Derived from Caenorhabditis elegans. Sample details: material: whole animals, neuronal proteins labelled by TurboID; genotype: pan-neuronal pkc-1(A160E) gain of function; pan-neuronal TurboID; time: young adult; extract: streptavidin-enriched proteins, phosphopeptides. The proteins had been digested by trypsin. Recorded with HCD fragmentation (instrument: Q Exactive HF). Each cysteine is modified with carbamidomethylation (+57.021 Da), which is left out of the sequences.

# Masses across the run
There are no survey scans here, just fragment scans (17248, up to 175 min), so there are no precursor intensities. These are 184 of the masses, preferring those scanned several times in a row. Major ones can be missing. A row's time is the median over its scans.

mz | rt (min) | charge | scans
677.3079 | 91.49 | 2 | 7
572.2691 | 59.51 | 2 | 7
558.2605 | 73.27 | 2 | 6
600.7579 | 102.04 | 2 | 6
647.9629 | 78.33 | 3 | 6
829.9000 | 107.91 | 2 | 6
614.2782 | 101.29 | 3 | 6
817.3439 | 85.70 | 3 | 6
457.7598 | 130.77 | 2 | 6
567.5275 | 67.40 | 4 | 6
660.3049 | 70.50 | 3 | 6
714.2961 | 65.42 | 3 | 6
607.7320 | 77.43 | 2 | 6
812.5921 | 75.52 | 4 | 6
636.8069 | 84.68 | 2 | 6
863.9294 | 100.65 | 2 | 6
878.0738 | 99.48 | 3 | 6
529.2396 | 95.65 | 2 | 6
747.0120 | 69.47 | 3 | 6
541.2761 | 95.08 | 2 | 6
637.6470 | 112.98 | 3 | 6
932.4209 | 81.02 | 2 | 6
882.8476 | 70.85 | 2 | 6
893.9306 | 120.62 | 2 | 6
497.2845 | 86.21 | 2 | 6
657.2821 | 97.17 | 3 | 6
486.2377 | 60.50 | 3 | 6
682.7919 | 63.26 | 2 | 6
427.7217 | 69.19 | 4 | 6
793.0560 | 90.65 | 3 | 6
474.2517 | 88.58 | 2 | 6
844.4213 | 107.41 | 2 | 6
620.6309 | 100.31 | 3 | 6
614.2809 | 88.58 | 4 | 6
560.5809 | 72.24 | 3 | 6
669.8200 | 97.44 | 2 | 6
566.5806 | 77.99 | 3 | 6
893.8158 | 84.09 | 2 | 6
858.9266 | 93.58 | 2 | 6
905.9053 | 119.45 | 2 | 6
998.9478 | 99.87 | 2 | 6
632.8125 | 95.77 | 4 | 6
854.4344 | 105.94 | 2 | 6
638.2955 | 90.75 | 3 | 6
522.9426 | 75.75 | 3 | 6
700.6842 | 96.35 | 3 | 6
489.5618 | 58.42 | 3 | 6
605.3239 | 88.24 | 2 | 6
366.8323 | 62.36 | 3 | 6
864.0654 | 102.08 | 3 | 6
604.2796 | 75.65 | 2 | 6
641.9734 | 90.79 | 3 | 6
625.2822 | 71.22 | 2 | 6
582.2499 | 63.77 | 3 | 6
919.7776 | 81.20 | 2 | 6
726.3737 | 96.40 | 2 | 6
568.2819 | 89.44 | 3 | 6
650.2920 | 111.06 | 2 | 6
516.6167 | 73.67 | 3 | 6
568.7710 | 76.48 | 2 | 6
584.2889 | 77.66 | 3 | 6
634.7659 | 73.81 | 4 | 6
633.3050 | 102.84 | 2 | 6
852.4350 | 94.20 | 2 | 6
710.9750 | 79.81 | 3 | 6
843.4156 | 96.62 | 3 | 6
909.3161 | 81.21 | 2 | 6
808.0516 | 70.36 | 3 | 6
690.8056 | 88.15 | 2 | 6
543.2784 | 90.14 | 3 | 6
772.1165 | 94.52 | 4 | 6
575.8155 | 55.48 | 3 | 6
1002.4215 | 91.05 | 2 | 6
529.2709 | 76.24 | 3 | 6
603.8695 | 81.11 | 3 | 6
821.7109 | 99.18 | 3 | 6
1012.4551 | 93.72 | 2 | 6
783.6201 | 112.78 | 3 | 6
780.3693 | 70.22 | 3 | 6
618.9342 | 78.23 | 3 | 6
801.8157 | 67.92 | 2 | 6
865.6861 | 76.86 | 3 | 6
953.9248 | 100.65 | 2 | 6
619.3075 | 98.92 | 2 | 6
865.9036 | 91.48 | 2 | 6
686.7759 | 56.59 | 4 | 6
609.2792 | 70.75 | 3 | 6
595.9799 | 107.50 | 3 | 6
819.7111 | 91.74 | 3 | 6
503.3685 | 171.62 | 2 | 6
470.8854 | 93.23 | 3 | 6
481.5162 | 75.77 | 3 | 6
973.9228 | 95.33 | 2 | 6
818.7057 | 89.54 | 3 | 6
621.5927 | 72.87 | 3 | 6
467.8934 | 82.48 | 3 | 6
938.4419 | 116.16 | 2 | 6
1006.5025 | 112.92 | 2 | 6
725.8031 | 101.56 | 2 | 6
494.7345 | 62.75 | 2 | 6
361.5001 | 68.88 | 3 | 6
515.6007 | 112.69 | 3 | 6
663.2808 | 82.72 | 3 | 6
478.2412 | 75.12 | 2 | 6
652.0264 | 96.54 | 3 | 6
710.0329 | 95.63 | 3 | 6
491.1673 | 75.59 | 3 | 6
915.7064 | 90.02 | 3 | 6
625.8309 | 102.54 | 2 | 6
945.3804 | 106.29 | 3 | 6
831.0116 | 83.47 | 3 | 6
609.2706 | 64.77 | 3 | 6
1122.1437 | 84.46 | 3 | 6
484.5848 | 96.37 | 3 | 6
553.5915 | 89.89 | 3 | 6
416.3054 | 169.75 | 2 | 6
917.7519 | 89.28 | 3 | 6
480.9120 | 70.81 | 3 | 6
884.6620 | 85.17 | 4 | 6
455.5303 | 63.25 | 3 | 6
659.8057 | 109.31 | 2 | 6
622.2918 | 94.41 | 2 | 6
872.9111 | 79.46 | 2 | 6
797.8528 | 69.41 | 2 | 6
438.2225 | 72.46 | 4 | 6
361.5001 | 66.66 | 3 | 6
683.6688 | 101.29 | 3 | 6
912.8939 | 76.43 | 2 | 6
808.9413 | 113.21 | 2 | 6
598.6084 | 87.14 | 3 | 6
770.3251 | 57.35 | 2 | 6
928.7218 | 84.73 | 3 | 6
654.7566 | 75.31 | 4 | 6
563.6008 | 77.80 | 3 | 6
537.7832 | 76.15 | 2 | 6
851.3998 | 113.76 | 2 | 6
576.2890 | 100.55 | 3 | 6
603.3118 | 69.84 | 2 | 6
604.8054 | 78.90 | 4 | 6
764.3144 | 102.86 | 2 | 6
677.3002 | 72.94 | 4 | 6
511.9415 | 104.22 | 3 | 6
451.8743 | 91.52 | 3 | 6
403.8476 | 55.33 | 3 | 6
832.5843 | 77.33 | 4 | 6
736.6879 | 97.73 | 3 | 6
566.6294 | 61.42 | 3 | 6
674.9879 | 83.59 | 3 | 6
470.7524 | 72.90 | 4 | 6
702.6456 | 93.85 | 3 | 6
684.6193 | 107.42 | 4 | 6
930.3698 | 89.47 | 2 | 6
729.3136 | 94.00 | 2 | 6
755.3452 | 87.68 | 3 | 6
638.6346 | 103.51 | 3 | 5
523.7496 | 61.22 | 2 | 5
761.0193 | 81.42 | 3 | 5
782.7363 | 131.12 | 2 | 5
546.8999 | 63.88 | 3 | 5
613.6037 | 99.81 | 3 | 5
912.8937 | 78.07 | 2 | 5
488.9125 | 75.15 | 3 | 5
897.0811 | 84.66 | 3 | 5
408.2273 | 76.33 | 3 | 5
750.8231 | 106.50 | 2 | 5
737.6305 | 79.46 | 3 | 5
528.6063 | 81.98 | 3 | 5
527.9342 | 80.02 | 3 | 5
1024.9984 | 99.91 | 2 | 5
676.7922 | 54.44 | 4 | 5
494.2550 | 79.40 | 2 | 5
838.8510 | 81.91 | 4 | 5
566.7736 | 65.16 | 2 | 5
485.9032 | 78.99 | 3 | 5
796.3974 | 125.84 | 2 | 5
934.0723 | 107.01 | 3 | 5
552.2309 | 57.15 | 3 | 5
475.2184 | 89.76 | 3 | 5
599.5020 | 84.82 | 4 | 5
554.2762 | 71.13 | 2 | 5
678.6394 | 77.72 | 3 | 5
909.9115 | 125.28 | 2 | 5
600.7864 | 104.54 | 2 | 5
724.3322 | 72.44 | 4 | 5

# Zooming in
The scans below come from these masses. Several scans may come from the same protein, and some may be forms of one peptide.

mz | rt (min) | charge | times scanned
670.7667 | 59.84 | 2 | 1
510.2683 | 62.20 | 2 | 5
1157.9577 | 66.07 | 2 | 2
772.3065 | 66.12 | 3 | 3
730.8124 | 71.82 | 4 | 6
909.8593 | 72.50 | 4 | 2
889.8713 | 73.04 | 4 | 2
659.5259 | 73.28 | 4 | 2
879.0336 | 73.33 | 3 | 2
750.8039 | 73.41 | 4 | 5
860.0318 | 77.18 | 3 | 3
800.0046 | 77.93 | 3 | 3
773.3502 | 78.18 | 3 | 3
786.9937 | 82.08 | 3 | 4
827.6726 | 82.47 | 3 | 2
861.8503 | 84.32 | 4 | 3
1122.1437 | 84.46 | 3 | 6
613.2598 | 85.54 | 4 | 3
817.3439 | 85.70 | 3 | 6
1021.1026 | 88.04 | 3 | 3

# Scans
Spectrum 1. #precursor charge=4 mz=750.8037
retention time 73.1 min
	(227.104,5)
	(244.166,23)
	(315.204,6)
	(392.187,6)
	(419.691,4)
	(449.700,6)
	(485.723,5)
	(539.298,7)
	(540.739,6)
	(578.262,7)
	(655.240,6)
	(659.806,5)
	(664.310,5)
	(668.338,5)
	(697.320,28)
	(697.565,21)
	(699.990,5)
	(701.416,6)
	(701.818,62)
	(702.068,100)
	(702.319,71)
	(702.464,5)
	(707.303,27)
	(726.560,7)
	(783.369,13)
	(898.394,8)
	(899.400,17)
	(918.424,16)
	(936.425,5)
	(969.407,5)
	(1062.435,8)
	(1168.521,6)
Identified fragments:
244.166 y2
315.204 y3
392.187 y7++
449.700 y8++
539.298 y5
540.739 y10-H2O++
578.262 b4
668.338 y6
707.303 b5
783.369 y7
898.394 y8
1062.435 b8
Call: ERYEEPEEVRPPS(+79.97)GS(+79.97)EADDESHAPK - 90%
From: AO13 ankyrin (unc-44, Q17343)

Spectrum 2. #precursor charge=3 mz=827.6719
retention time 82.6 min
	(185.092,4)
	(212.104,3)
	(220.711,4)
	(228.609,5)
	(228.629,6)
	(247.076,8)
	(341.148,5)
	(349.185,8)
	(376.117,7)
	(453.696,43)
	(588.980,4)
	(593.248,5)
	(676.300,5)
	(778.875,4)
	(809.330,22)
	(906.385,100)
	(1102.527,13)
Identified fragments:
185.092 internal PS
247.076 b2
349.185 y3
376.117 b3
453.696 y8++
593.248 y5
809.330 y7
906.385 y8
Call: MDELEKYSSES(+79.97)PVPSEEDSSR - 60%; else MDELEKYSS(+79.97)ESPVPSEEDSSR - 10%; else MDELEKYS(+79.97)SESPVPSEEDSSR - 10%; else MDELEKY(+79.97)SSESPVPSEEDSSR - 5%
The site of the modification is ambiguous.
From: AO13 ankyrin (unc-44, Q17343)

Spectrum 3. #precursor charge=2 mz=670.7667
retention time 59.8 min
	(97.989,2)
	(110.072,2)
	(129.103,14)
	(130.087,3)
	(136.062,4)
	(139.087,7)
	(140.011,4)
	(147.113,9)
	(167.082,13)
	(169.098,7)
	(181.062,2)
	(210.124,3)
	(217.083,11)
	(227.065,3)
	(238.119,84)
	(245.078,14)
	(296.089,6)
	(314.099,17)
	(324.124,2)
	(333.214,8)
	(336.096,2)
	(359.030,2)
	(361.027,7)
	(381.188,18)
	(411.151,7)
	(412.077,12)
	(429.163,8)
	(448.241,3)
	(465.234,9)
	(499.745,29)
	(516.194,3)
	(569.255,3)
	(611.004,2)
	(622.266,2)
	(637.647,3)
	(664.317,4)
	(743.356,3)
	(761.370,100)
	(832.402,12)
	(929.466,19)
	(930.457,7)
Identified fragments:
129.103 y1-H2O
130.087 y1-NH3
147.113 y1
169.098 internal PA
217.083 a2
227.065 b2-H2O
245.078 b2
314.099 b3-H3PO4
333.214 y3
336.096 internal S(+79.97)PA
381.188 y7++
411.151 b4-H3PO4
412.077 b3
429.163 internal PSED
448.241 y4
465.234 y9++
499.745 y10-H3PO4++
516.194 internal PSEDS
664.317 y6
743.356 y7-H2O
761.370 y7
832.402 y8
929.466 y9
Call: DES(+79.97)PAPSEDSVK - 99%
From: AO13 ankyrin (unc-44, Q17343)

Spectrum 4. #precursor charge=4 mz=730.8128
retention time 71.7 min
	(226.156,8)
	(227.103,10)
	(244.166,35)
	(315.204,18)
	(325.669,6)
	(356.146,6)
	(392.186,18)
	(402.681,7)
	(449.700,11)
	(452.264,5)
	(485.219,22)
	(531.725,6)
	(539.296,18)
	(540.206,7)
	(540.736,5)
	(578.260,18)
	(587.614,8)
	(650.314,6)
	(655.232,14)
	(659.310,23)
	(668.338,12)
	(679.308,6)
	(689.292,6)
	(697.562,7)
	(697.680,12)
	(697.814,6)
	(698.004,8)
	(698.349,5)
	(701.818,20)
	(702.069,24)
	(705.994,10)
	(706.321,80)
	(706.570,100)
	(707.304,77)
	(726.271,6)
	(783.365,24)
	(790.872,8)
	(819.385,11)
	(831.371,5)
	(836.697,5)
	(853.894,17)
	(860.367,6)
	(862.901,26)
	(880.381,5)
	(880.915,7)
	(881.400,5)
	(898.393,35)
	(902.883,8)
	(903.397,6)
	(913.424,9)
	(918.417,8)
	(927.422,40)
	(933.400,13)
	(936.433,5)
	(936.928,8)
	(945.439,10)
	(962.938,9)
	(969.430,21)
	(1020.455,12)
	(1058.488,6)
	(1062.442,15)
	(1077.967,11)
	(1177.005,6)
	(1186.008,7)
Compared with scan 1, the neutral mass is about 79.96 Da lighter. The peaks in common include scan 1's y2, y3, y5, y6, y7, y7++, y8 and y8++.
Identified fragments:
226.156 y2-H2O
227.103 internal EP
244.166 y2
315.204 y3
325.669 y6-H2O++
356.146 internal EEP
392.186 y7++
402.681 b6++
449.700 y8++
452.264 y4
485.219 y9++
531.725 b8++
539.296 y5
540.736 y10-H2O++
578.260 b4
659.310 b10++
668.338 y6
679.308 a5
689.292 b5-H2O
706.321 parent-H3PO4++++
706.570 parent-H3PO4++++ 13C
707.304 b5
783.365 y7
790.872 b13-H3PO4++
819.385 b14-H3PO4++
862.901 b15-H3PO4++
880.915 y17-H3PO4++
898.393 y8
902.883 b15-H2O++
927.422 b16-H3PO4++
933.400 b7
945.439 y18-H3PO4++
962.938 b17-H3PO4++
969.430 y9
1020.455 b18-H3PO4++
1058.488 y20-H3PO4++
1062.442 b8
1077.967 b19-H3PO4++
1186.008 b21-H3PO4++
Call: ERYEEPEEVRPPS(+79.97)GSEADDESHAPK - 95%; else ERYEEPEEVRPPSGS(+79.97)EADDESHAPK - 5%
The site of the modification is ambiguous.
From: AO13 ankyrin (unc-44, Q17343)

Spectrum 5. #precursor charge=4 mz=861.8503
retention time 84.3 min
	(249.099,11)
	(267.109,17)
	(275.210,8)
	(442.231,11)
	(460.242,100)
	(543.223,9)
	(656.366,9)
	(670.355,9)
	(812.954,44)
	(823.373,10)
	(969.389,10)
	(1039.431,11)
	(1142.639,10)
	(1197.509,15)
Identified fragments:
249.099 b2-H2O
267.109 b2
442.231 y4-H2O
460.242 y4
543.223 b4
656.366 y6
823.373 y7
969.389 b16-H2O++
1039.431 y9
1197.509 y11
Call: EHFEPEDDHS(+79.97)PVVQTQEYSASES(+79.97)PVPSEK - 70%; else EHFEPEDDHSPVVQT(+79.97)QEYSASES(+79.97)PVPSEK - 5%; else EHFEPEDDHS(+79.97)PVVQTQEYSAS(+79.97)ESPVPSEK - 5%
The site of the modification is ambiguous.
From: AO13 ankyrin (unc-44, Q17343)

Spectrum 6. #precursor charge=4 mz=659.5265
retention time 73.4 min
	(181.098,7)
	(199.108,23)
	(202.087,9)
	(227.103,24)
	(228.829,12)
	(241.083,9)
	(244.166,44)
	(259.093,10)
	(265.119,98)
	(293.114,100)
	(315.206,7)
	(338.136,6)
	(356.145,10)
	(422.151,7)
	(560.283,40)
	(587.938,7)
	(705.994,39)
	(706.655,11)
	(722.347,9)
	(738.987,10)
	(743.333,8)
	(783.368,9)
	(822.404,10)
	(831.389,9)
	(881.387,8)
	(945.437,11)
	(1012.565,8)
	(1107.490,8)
Identified fragments:
199.108 internal EP-CO
227.103 internal EP
241.083 internal EE-H2O
244.166 y2
259.093 internal EE
265.119 a2
293.114 b2
315.206 y3
338.136 internal EEP-H2O
356.145 internal EEP
422.151 b3
783.368 y7
831.389 y16-H3PO4++
945.437 y18-H3PO4++
1107.490 y20++
Call: YEEPEEVRPPSGS(+79.97)EADDESHAPK - 45%; else YEEPEEVRPPS(+79.97)GSEADDESHAPK - 40%; else YEEPEEVRPPSGSEADDES(+79.97)HAPK - 5%
The site of the modification is ambiguous.
From: AO13 ankyrin (unc-44, Q17343)

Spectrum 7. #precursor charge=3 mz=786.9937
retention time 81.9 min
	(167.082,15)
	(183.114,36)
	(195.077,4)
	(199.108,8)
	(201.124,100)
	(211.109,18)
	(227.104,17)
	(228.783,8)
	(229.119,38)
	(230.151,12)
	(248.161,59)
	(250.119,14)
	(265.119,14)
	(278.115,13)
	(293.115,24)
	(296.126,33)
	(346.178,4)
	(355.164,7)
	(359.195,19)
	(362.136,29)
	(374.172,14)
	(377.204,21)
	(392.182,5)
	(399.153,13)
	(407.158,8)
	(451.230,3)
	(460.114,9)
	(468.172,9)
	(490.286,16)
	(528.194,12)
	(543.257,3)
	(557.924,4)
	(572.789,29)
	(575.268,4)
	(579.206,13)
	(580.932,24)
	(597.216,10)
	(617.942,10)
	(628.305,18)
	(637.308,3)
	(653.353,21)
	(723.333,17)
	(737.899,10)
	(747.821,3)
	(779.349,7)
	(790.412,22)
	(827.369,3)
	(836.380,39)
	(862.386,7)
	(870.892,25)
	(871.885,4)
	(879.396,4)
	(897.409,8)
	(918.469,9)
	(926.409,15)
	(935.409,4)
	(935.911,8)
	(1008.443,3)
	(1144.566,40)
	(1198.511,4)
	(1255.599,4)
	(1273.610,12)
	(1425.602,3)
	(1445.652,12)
Identified fragments:
199.108 internal PE-CO
201.124 a2
211.109 b2-H2O
227.104 internal PE
229.119 b2
230.151 y2-H2O
248.161 y2
265.119 internal YE-CO
293.115 internal YE
355.164 internal PEQ
359.195 y3-H2O
374.172 b3-H2O
377.204 y3
392.182 b3
399.153 internal PEGD
451.230 y7-NH3++
460.114 internal YES(+79.97)
490.286 y4
528.194 internal PEGDE
543.257 internal HYIE
572.789 y9++
628.305 y10-H2O++
637.308 y10++
653.353 y5
723.333 y12++
790.412 y6
827.369 y14-H2O++
836.380 y14++
870.892 y15-H3PO4++
918.469 y7
935.409 y16-H3PO4++
935.911 y16-H3PO4++ 13C
1144.566 y9
1255.599 y10-H2O
1273.610 y10
1445.652 y12
Call: EVYES(+79.97)PEGDEPEQHYIETK - 99%
From: AO13 ankyrin (unc-44, Q17343)

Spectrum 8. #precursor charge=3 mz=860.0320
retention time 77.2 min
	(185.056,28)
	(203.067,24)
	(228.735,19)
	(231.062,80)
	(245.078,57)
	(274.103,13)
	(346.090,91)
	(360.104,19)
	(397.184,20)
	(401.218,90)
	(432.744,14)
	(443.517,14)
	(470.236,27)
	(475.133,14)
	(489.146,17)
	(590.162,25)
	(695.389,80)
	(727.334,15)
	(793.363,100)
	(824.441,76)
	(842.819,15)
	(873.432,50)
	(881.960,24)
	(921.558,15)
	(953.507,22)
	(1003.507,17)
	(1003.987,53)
Identified fragments:
203.067 a2
231.062 b2
245.078 internal DE
346.090 b3
360.104 internal DDE
397.184 y6++
401.218 y3
470.236 y4-H3PO4
475.133 b4
489.146 internal DEDE
590.162 b5
695.389 y6-H3PO4
727.334 internal PDEQEK
793.363 y6
824.441 y14-H3PO4++
873.432 y14++
921.558 y8-H3PO4
1003.507 y17-H3PO4++
Call: DDDEDENPDEQEKLLPKS(+79.97)PER - 90%
From: AO13 ankyrin (unc-44, Q17343)

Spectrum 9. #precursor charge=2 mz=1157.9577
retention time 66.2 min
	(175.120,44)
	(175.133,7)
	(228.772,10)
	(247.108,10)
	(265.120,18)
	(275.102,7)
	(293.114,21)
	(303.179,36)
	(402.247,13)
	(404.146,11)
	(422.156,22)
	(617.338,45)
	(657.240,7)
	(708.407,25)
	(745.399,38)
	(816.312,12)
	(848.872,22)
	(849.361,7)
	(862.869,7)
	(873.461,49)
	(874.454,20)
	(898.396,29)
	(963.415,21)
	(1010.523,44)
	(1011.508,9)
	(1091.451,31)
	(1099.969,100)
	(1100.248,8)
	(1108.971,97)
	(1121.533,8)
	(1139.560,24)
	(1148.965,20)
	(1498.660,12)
Identified fragments:
175.120 y1
265.120 a2
275.102 b2-H2O
293.114 b2
303.179 y2
402.247 y3
404.146 b3-H2O
422.156 b3
617.338 y5
745.399 y6
848.872 y14-H3PO4++
873.461 y7
898.396 y15-H3PO4++
1010.523 y8
1108.971 parent-H3PO4++
1139.560 y9
1148.965 parent-H2O++
1498.660 y12
Call: EYEVS(+79.97)EDEDEHQQSQVQR - 99%
From: AO13 ankyrin (unc-44, Q17343)

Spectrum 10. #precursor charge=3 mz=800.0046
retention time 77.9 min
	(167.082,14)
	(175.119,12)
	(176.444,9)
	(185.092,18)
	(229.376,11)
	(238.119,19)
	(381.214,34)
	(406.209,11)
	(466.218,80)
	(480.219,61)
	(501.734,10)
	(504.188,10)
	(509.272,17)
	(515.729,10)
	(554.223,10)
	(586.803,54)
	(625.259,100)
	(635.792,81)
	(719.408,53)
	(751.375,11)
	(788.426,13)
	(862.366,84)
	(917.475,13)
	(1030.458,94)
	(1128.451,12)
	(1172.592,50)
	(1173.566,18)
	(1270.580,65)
Identified fragments:
167.082 internal PS-H2O
185.092 internal PS
381.214 y3
480.219 b10-H3PO4++
504.188 internal PAS(+79.97)PA
509.272 y4
515.729 b11-H3PO4++
554.223 b5
586.803 y11-H3PO4++
625.259 b6
635.792 y11++
719.408 y6
788.426 y7-H3PO4
862.366 b9-H3PO4
917.475 y8-H3PO4
1030.458 b11-H3PO4
1128.451 b11
1172.592 y11-H3PO4
1270.580 y11
Call: VDSHDAPAS(+79.97)PAPSAES(+79.97)PIQAYK - 90%
From: AO13 ankyrin (unc-44, Q17343)

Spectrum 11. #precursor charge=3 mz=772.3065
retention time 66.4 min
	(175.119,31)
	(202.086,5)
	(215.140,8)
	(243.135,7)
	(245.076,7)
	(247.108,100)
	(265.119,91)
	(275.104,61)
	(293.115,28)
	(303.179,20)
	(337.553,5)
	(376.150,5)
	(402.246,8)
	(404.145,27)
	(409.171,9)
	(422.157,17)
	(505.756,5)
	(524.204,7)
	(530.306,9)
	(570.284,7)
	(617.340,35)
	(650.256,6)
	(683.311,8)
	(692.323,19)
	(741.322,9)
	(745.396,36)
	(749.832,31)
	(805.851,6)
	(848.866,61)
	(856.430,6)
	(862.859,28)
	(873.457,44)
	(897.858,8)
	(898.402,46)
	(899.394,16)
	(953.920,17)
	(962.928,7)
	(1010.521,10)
The same neutral mass as scan 9, in a different charge state and at about the same time. The peaks in common include that scan's b3, y1, y2, y3, y5, y6, y7 and y8.
Identified fragments:
175.119 y1
245.076 internal ED
265.119 a2
275.104 b2-H2O
293.115 b2
303.179 y2
402.246 y3
404.145 b3-H2O
422.157 b3
530.306 y4
570.284 y9++
617.340 y5
683.311 y11-H2O++
692.323 y11++
741.322 y12-NH3++
745.396 y6
749.832 y12++
848.866 y14-H3PO4++
856.430 y7-NH3
873.457 y7
897.858 y14++
898.402 y15-H3PO4++
962.928 y16-H3PO4++
1010.521 y8
Call: EYEVS(+79.97)EDEDEHQQSQVQR - 99%
From: AO13 ankyrin (unc-44, Q17343)

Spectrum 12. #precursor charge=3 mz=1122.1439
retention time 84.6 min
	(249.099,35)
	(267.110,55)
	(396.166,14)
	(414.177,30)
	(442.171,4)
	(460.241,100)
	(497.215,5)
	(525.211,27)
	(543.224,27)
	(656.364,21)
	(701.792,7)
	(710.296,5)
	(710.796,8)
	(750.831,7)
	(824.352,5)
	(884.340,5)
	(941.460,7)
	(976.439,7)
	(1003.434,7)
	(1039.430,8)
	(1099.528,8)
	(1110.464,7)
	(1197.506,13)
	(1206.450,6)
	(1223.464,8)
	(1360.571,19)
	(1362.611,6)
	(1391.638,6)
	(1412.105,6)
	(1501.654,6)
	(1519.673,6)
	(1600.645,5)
Identified fragments:
249.099 b2-H2O
267.110 b2
396.166 b3-H2O
414.177 b3
460.241 y4
525.211 b4-H2O
543.224 b4
656.364 y6
710.296 b12++
710.796 b12++ 13C
750.831 b13-H2O++
884.340 b7
941.460 y9-H3PO4
1039.430 y9
1099.528 y11-H3PO4
1110.464 y10
1197.506 y11
1223.464 b10
1360.571 y12
1362.611 y25-H3PO4++
1391.638 y13-H3PO4
1600.645 y14-NH3
Call: EHFEPEDDHSPVVQTQEYSASES(+79.97)PVPSEK - 85%; else EHFEPEDDHSPVVQTQEYSAS(+79.97)ESPVPSEK - 15%
The site of the modification is ambiguous.
From: AO13 ankyrin (unc-44, Q17343)

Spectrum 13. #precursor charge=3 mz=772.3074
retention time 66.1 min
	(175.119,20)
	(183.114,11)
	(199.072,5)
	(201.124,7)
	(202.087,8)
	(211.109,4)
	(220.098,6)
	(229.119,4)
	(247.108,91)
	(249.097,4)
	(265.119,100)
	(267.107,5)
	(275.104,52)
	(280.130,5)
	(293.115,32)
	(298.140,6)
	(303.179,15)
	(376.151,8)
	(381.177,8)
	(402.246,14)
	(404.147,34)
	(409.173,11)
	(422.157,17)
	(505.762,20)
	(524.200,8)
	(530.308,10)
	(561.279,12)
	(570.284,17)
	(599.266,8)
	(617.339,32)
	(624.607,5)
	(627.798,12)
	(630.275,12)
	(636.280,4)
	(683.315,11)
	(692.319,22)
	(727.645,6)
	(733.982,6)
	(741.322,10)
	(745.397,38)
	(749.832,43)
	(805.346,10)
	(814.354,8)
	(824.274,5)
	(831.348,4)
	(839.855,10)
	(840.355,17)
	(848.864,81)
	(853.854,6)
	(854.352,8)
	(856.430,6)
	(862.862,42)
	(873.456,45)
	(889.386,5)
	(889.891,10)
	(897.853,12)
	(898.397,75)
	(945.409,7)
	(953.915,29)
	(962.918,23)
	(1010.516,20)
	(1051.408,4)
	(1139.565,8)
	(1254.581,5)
The same neutral mass as scan 9, in a different charge state and at about the same time. Shared peaks include scan 9's y1, y2, y3, y5, y6, y7, y8 and y9.
Identified fragments:
175.119 y1
201.124 internal EV-CO
211.109 internal EV-H2O
229.119 internal EV
265.119 a2
267.107 internal EH
275.104 b2-H2O
293.115 b2
303.179 y2
402.246 y3
404.147 b3-H2O
422.157 b3
505.762 y8++
530.308 y4
561.279 y9-H2O++
570.284 y9++
617.339 y5
627.798 y10++
683.315 y11-H2O++
692.319 y11++
741.322 y12-NH3++
745.397 y6
749.832 y12++
805.346 y13-H2O++
814.354 y13++
848.864 y14-H3PO4++
856.430 y7-NH3
873.456 y7
897.853 y14++
898.397 y15-H3PO4++
962.918 y16-H3PO4++
1010.516 y8
1139.565 y9
1254.581 y10
Call: EYEVS(+79.97)EDEDEHQQSQVQR - 99%
From: AO13 ankyrin (unc-44, Q17343)

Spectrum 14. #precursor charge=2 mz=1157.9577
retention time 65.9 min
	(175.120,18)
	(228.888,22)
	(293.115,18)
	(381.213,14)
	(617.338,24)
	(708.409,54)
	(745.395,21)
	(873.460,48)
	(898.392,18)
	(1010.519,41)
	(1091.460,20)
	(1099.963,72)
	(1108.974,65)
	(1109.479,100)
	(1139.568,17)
The same precursor as scan 9 and at about the same time. Shared peaks include scan 9's b2, y1, y5, y6, y7, y8 and y9.
Identified fragments:
175.120 y1
293.115 b2
617.338 y5
745.395 y6
873.460 y7
1010.519 y8
1108.974 parent-H3PO4++
1109.479 parent-H3PO4++ 13C
1139.568 y9
Call: EYEVS(+79.97)EDEDEHQQSQVQR - 90%
From: AO13 ankyrin (unc-44, Q17343)

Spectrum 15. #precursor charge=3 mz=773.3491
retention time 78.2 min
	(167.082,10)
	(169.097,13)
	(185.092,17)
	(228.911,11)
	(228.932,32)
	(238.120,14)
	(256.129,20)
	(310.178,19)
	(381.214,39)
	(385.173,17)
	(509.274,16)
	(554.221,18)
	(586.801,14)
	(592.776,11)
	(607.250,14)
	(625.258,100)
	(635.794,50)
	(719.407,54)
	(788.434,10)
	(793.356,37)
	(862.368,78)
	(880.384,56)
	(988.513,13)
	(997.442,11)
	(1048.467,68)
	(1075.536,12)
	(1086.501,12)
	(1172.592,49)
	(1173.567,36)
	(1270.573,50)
Against scan 10, the neutral mass is about 79.97 Da lighter. Recurring here: that scan's b5, b6, y3, y4, y6, y11 and y11++. Shifted by that mass: that scan's b11 to 1048.467.
Identified fragments:
167.082 internal SP-H2O
169.097 internal AP
185.092 internal SP
238.120 internal PAS-H2O
256.129 internal PAS
310.178 y2
381.214 y3
385.173 internal PSAE
509.274 y4
554.221 b5
586.801 y11-H3PO4++
607.250 b6-H2O
625.258 b6
635.794 y11++
719.407 y6
788.434 y7-H3PO4
793.356 b8
862.368 b9-H2O
880.384 b9
988.513 y9-H3PO4
997.442 y8-H2O
1048.467 b11
1075.536 y10-H3PO4
1086.501 y9
1172.592 y11-H3PO4
1270.573 y11
Call: VDSHDAPASPAPSAES(+79.97)PIQAYK - 99%
From: AO13 ankyrin (unc-44, Q17343)

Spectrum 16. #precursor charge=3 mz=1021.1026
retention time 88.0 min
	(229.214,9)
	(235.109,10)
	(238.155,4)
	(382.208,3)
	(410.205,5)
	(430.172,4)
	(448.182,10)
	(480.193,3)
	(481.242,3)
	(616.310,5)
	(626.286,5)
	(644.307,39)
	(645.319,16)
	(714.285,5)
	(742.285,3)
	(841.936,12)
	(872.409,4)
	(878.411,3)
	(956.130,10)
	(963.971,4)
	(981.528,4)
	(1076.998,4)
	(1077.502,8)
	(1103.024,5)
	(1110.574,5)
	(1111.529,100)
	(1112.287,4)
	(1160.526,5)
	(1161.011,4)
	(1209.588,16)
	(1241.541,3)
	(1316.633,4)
Identified fragments:
235.109 b2
448.182 b5-H3PO4
644.307 b7-H3PO4
714.285 a7
742.285 b7
841.936 y15++
963.971 y17++
981.528 y9
1110.574 y10
1111.529 y20-H3PO4++
1160.526 y20++
1209.588 y22-H3PO4++
Call: YASGS(+79.97)PVPS(+79.97)EEDSSREIETTTTTTVTR - 70%; else YAS(+79.97)GSPVPS(+79.97)EEDSSREIETTTTTTVTR - 20%
The site of the modification is ambiguous.
From: AO13 ankyrin (unc-44, Q17343)

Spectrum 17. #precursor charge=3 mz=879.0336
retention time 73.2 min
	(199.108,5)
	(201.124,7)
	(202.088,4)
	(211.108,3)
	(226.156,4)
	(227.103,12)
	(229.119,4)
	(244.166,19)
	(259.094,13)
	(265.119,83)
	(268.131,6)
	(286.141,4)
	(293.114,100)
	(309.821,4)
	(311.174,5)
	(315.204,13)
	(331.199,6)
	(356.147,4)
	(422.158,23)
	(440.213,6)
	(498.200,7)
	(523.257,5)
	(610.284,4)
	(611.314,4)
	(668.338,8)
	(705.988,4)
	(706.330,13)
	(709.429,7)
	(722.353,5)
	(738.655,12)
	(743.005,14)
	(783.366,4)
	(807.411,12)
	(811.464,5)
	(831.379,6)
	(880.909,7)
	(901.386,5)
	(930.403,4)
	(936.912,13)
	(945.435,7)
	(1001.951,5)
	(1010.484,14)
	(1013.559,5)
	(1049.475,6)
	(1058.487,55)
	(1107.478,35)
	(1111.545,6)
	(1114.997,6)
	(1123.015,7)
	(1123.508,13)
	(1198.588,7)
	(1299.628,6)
Identified fragments:
199.108 internal EP-CO
201.124 internal EV-CO
211.108 internal EV-H2O
226.156 y2-H2O
227.103 internal EP
229.119 internal EV
244.166 y2
259.094 internal EE
265.119 a2
293.114 b2
315.204 y3
356.147 internal EEP
422.158 b3
611.314 internal PEEVR
668.338 y6
738.655 y20+++
783.366 y7
831.379 y16-H3PO4++
880.909 y17-H3PO4++
945.435 y18-H3PO4++
1058.487 y20-H3PO4++
1107.478 y20++
1123.015 y21-H3PO4++
1123.508 y21-H3PO4++ 13C
Call: YEEPEEVRPPSGS(+79.97)EADDESHAPK - 50%; else YEEPEEVRPPS(+79.97)GSEADDESHAPK - 40%
The site of the modification is ambiguous.
From: AO13 ankyrin (unc-44, Q17343)

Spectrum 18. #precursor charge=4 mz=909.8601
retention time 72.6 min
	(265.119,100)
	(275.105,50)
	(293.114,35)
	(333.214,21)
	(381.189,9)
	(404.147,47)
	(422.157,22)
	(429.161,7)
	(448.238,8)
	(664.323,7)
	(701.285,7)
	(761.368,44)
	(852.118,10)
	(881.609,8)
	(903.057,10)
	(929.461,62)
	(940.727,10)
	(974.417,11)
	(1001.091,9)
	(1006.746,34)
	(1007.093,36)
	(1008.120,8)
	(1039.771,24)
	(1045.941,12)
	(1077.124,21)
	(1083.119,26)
Identified fragments:
265.119 a2
275.105 b2-H2O
293.114 b2
333.214 y3
381.189 y7++
404.147 b3-H2O
422.157 b3
429.161 internal PSED
448.238 y4
664.323 y6
761.368 y7
929.461 y9
Call: EYEVSEDEDEHQQS(+79.97)QVQRDES(+79.97)PAPSEDSVK - 35%; else EYEVS(+79.97)EDEDEHQQSQVQRDES(+79.97)PAPSEDSVK - 20%
The site of the modification is ambiguous.
From: AO13 ankyrin (unc-44, Q17343), if the peptide is right

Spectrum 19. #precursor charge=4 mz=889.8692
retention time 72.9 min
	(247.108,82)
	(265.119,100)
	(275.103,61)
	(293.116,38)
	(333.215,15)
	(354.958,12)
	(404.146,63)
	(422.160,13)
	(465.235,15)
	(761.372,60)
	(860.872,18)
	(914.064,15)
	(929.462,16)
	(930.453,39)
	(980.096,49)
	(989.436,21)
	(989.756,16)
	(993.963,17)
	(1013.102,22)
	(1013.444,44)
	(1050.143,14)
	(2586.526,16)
Identified fragments:
265.119 a2
275.103 b2-H2O
293.116 b2
333.215 y3
404.146 b3-H2O
422.160 b3
465.235 y9++
761.372 y7
929.462 y9
Call: EYEVSEDEDEHQQSQVQRDES(+79.97)PAPSEDSVK - 40%; else EYEVSEDEDEHQQS(+79.97)QVQRDESPAPSEDSVK - 10%; else EYEVS(+79.97)EDEDEHQQSQVQRDESPAPSEDSVK - 10%
The site of the modification is ambiguous.
From: AO13 ankyrin (unc-44, Q17343), if the peptide is right

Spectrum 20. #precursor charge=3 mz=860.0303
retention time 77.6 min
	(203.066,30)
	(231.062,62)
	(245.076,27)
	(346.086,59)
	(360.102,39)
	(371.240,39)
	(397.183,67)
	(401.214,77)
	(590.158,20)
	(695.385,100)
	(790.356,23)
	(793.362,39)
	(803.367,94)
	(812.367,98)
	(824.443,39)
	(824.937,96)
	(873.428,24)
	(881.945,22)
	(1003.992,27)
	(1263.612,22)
Same precursor as scan 8 and at about the same time. The peaks in common include that scan's b2, b3, b5, y3, y6, y6++ and y14++.
Identified fragments:
203.066 a2
231.062 b2
245.076 internal DE
346.086 b3
360.102 internal DDE
397.183 y6++
401.214 y3
590.158 b5
695.385 y6-H3PO4
793.362 y6
824.443 y14-H3PO4++
873.428 y14++
Call: DDDEDENPDEQEKLLPKS(+79.97)PER - 90%
From: AO13 ankyrin (unc-44, Q17343)

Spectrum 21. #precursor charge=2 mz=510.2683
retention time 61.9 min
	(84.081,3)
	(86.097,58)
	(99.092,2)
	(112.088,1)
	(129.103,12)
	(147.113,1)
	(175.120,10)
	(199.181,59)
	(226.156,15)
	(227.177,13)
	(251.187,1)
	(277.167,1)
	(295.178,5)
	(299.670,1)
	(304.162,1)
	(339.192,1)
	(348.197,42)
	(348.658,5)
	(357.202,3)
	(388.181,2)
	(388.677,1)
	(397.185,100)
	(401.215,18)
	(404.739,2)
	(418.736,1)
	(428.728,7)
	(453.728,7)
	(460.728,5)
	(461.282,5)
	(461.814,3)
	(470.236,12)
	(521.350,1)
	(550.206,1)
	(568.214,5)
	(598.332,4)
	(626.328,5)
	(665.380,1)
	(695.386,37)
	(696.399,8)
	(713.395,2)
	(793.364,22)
Relative to scan 20, the neutral mass is about 1558.55 Da lighter. Recurring here: scan 20's y3, y6 and y6++.
Identified fragments:
84.081 imm K-NH3
86.097 imm L/I
112.088 imm R-NH3
175.120 y1
199.181 a2
226.156 internal PK
227.177 b2
299.670 y5-H3PO4++
304.162 y2
348.197 y6-H3PO4++
348.658 y5++
388.181 y6-H2O++
397.185 y6++
401.215 y3
404.739 y7-H3PO4++
453.728 y7++
461.282 parent-H3PO4++
470.236 y4-H3PO4
521.350 b5-H3PO4
550.206 y4-H2O
568.214 y4
598.332 y5-H3PO4
695.386 y6-H3PO4
793.364 y6
Call: LLPKS(+79.97)PER - 99%
From: AO13 ankyrin (unc-44, Q17343)

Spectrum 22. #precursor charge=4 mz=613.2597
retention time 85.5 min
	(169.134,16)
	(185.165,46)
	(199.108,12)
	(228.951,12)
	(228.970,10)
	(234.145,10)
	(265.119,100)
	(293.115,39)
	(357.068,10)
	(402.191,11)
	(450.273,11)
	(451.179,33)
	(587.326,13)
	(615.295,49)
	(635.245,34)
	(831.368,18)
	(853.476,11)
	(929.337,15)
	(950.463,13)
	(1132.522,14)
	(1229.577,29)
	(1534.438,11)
Identified fragments:
265.119 a2
293.115 b2
450.273 y4
587.326 y5
615.295 y11++
1132.522 y10
1229.577 y11
Call: YEPEDSHS(+79.97)PVPSEDDVHGFVK - 70%; else YEPEDS(+79.97)HSPVPSEDDVHGFVK - 15%
The site of the modification is ambiguous.
From: AO13 ankyrin (unc-44, Q17343)

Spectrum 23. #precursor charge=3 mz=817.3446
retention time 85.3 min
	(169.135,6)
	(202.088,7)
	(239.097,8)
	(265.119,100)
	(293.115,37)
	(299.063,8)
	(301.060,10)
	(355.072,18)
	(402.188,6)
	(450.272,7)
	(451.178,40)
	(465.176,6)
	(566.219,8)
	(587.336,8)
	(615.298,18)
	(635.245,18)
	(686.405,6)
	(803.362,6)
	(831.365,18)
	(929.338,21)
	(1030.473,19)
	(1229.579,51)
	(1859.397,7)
Identified fragments:
265.119 a2
293.115 b2
450.272 y4
587.336 y5
615.298 y11++
686.405 y6
1030.473 y19-H3PO4++
1229.579 y11
Call: YEPEDSHS(+79.97)PVPSEDDVHGFVK - 75%; else YEPEDS(+79.97)HSPVPSEDDVHGFVK - 15%
The site of the modification is ambiguous.
From: AO13 ankyrin (unc-44, Q17343)

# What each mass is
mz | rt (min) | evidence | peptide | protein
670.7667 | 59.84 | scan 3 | DES(+79.97)PAPSEDSVK | unc-44
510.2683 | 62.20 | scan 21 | LLPKS(+79.97)PER | unc-44
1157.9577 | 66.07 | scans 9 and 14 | EYEVS(+79.97)EDEDEHQQSQVQR | unc-44
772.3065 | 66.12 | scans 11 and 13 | EYEVS(+79.97)EDEDEHQQSQVQR | unc-44
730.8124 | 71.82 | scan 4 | ERYEEPEEVRPPS(+79.97)GSEADDESHAPK (site uncertain) | unc-44
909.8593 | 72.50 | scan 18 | EYEVSEDEDEHQQS(+79.97)QVQRDES(+79.97)PAPSEDSVK (only a guess) | unc-44, if the peptide is right
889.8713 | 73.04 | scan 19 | EYEVSEDEDEHQQSQVQRDES(+79.97)PAPSEDSVK (only a guess) | unc-44, if the peptide is right
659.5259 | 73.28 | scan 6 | YEEPEEVRPPSGS(+79.97)EADDESHAPK (site uncertain) | unc-44
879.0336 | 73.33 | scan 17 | YEEPEEVRPPSGS(+79.97)EADDESHAPK (site uncertain) | unc-44
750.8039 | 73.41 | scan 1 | ERYEEPEEVRPPS(+79.97)GS(+79.97)EADDESHAPK | unc-44
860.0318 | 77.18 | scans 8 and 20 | DDDEDENPDEQEKLLPKS(+79.97)PER | unc-44
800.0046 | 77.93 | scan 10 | VDSHDAPAS(+79.97)PAPSAES(+79.97)PIQAYK | unc-44
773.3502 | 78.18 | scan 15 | VDSHDAPASPAPSAES(+79.97)PIQAYK | unc-44
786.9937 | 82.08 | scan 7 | EVYES(+79.97)PEGDEPEQHYIETK | unc-44
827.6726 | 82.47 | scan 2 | MDELEKYSSES(+79.97)PVPSEEDSSR (site uncertain) | unc-44
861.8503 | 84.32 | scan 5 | EHFEPEDDHS(+79.97)PVVQTQEYSASES(+79.97)PVPSEK (site uncertain) | unc-44
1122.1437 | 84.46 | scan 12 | EHFEPEDDHSPVVQTQEYSASES(+79.97)PVPSEK (site uncertain) | unc-44
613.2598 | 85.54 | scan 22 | YEPEDSHS(+79.97)PVPSEDDVHGFVK (site uncertain) | unc-44
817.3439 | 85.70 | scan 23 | YEPEDSHS(+79.97)PVPSEDDVHGFVK (site uncertain) | unc-44
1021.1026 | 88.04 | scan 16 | YASGS(+79.97)PVPS(+79.97)EEDSSREIETTTTTTVTR (site uncertain) | unc-44

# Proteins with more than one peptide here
- Scans 1, 2, 3, 4, 5, 6, 7, 8, 9, 10, 11, 12, 13, 14, 15, 16, 17, 20, 21, 22 and 23: 12 peptides of AO13 ankyrin (unc-44, Q17343). These scans cover residues 4232-4260, 4340-4361, 4468-4488, 4603-4621, 4676-4700, 4713-4742, 4758-4778, 4808-4834 and 4939-4959 of its 6994 residues. Scans 18 and 19 may belong here too.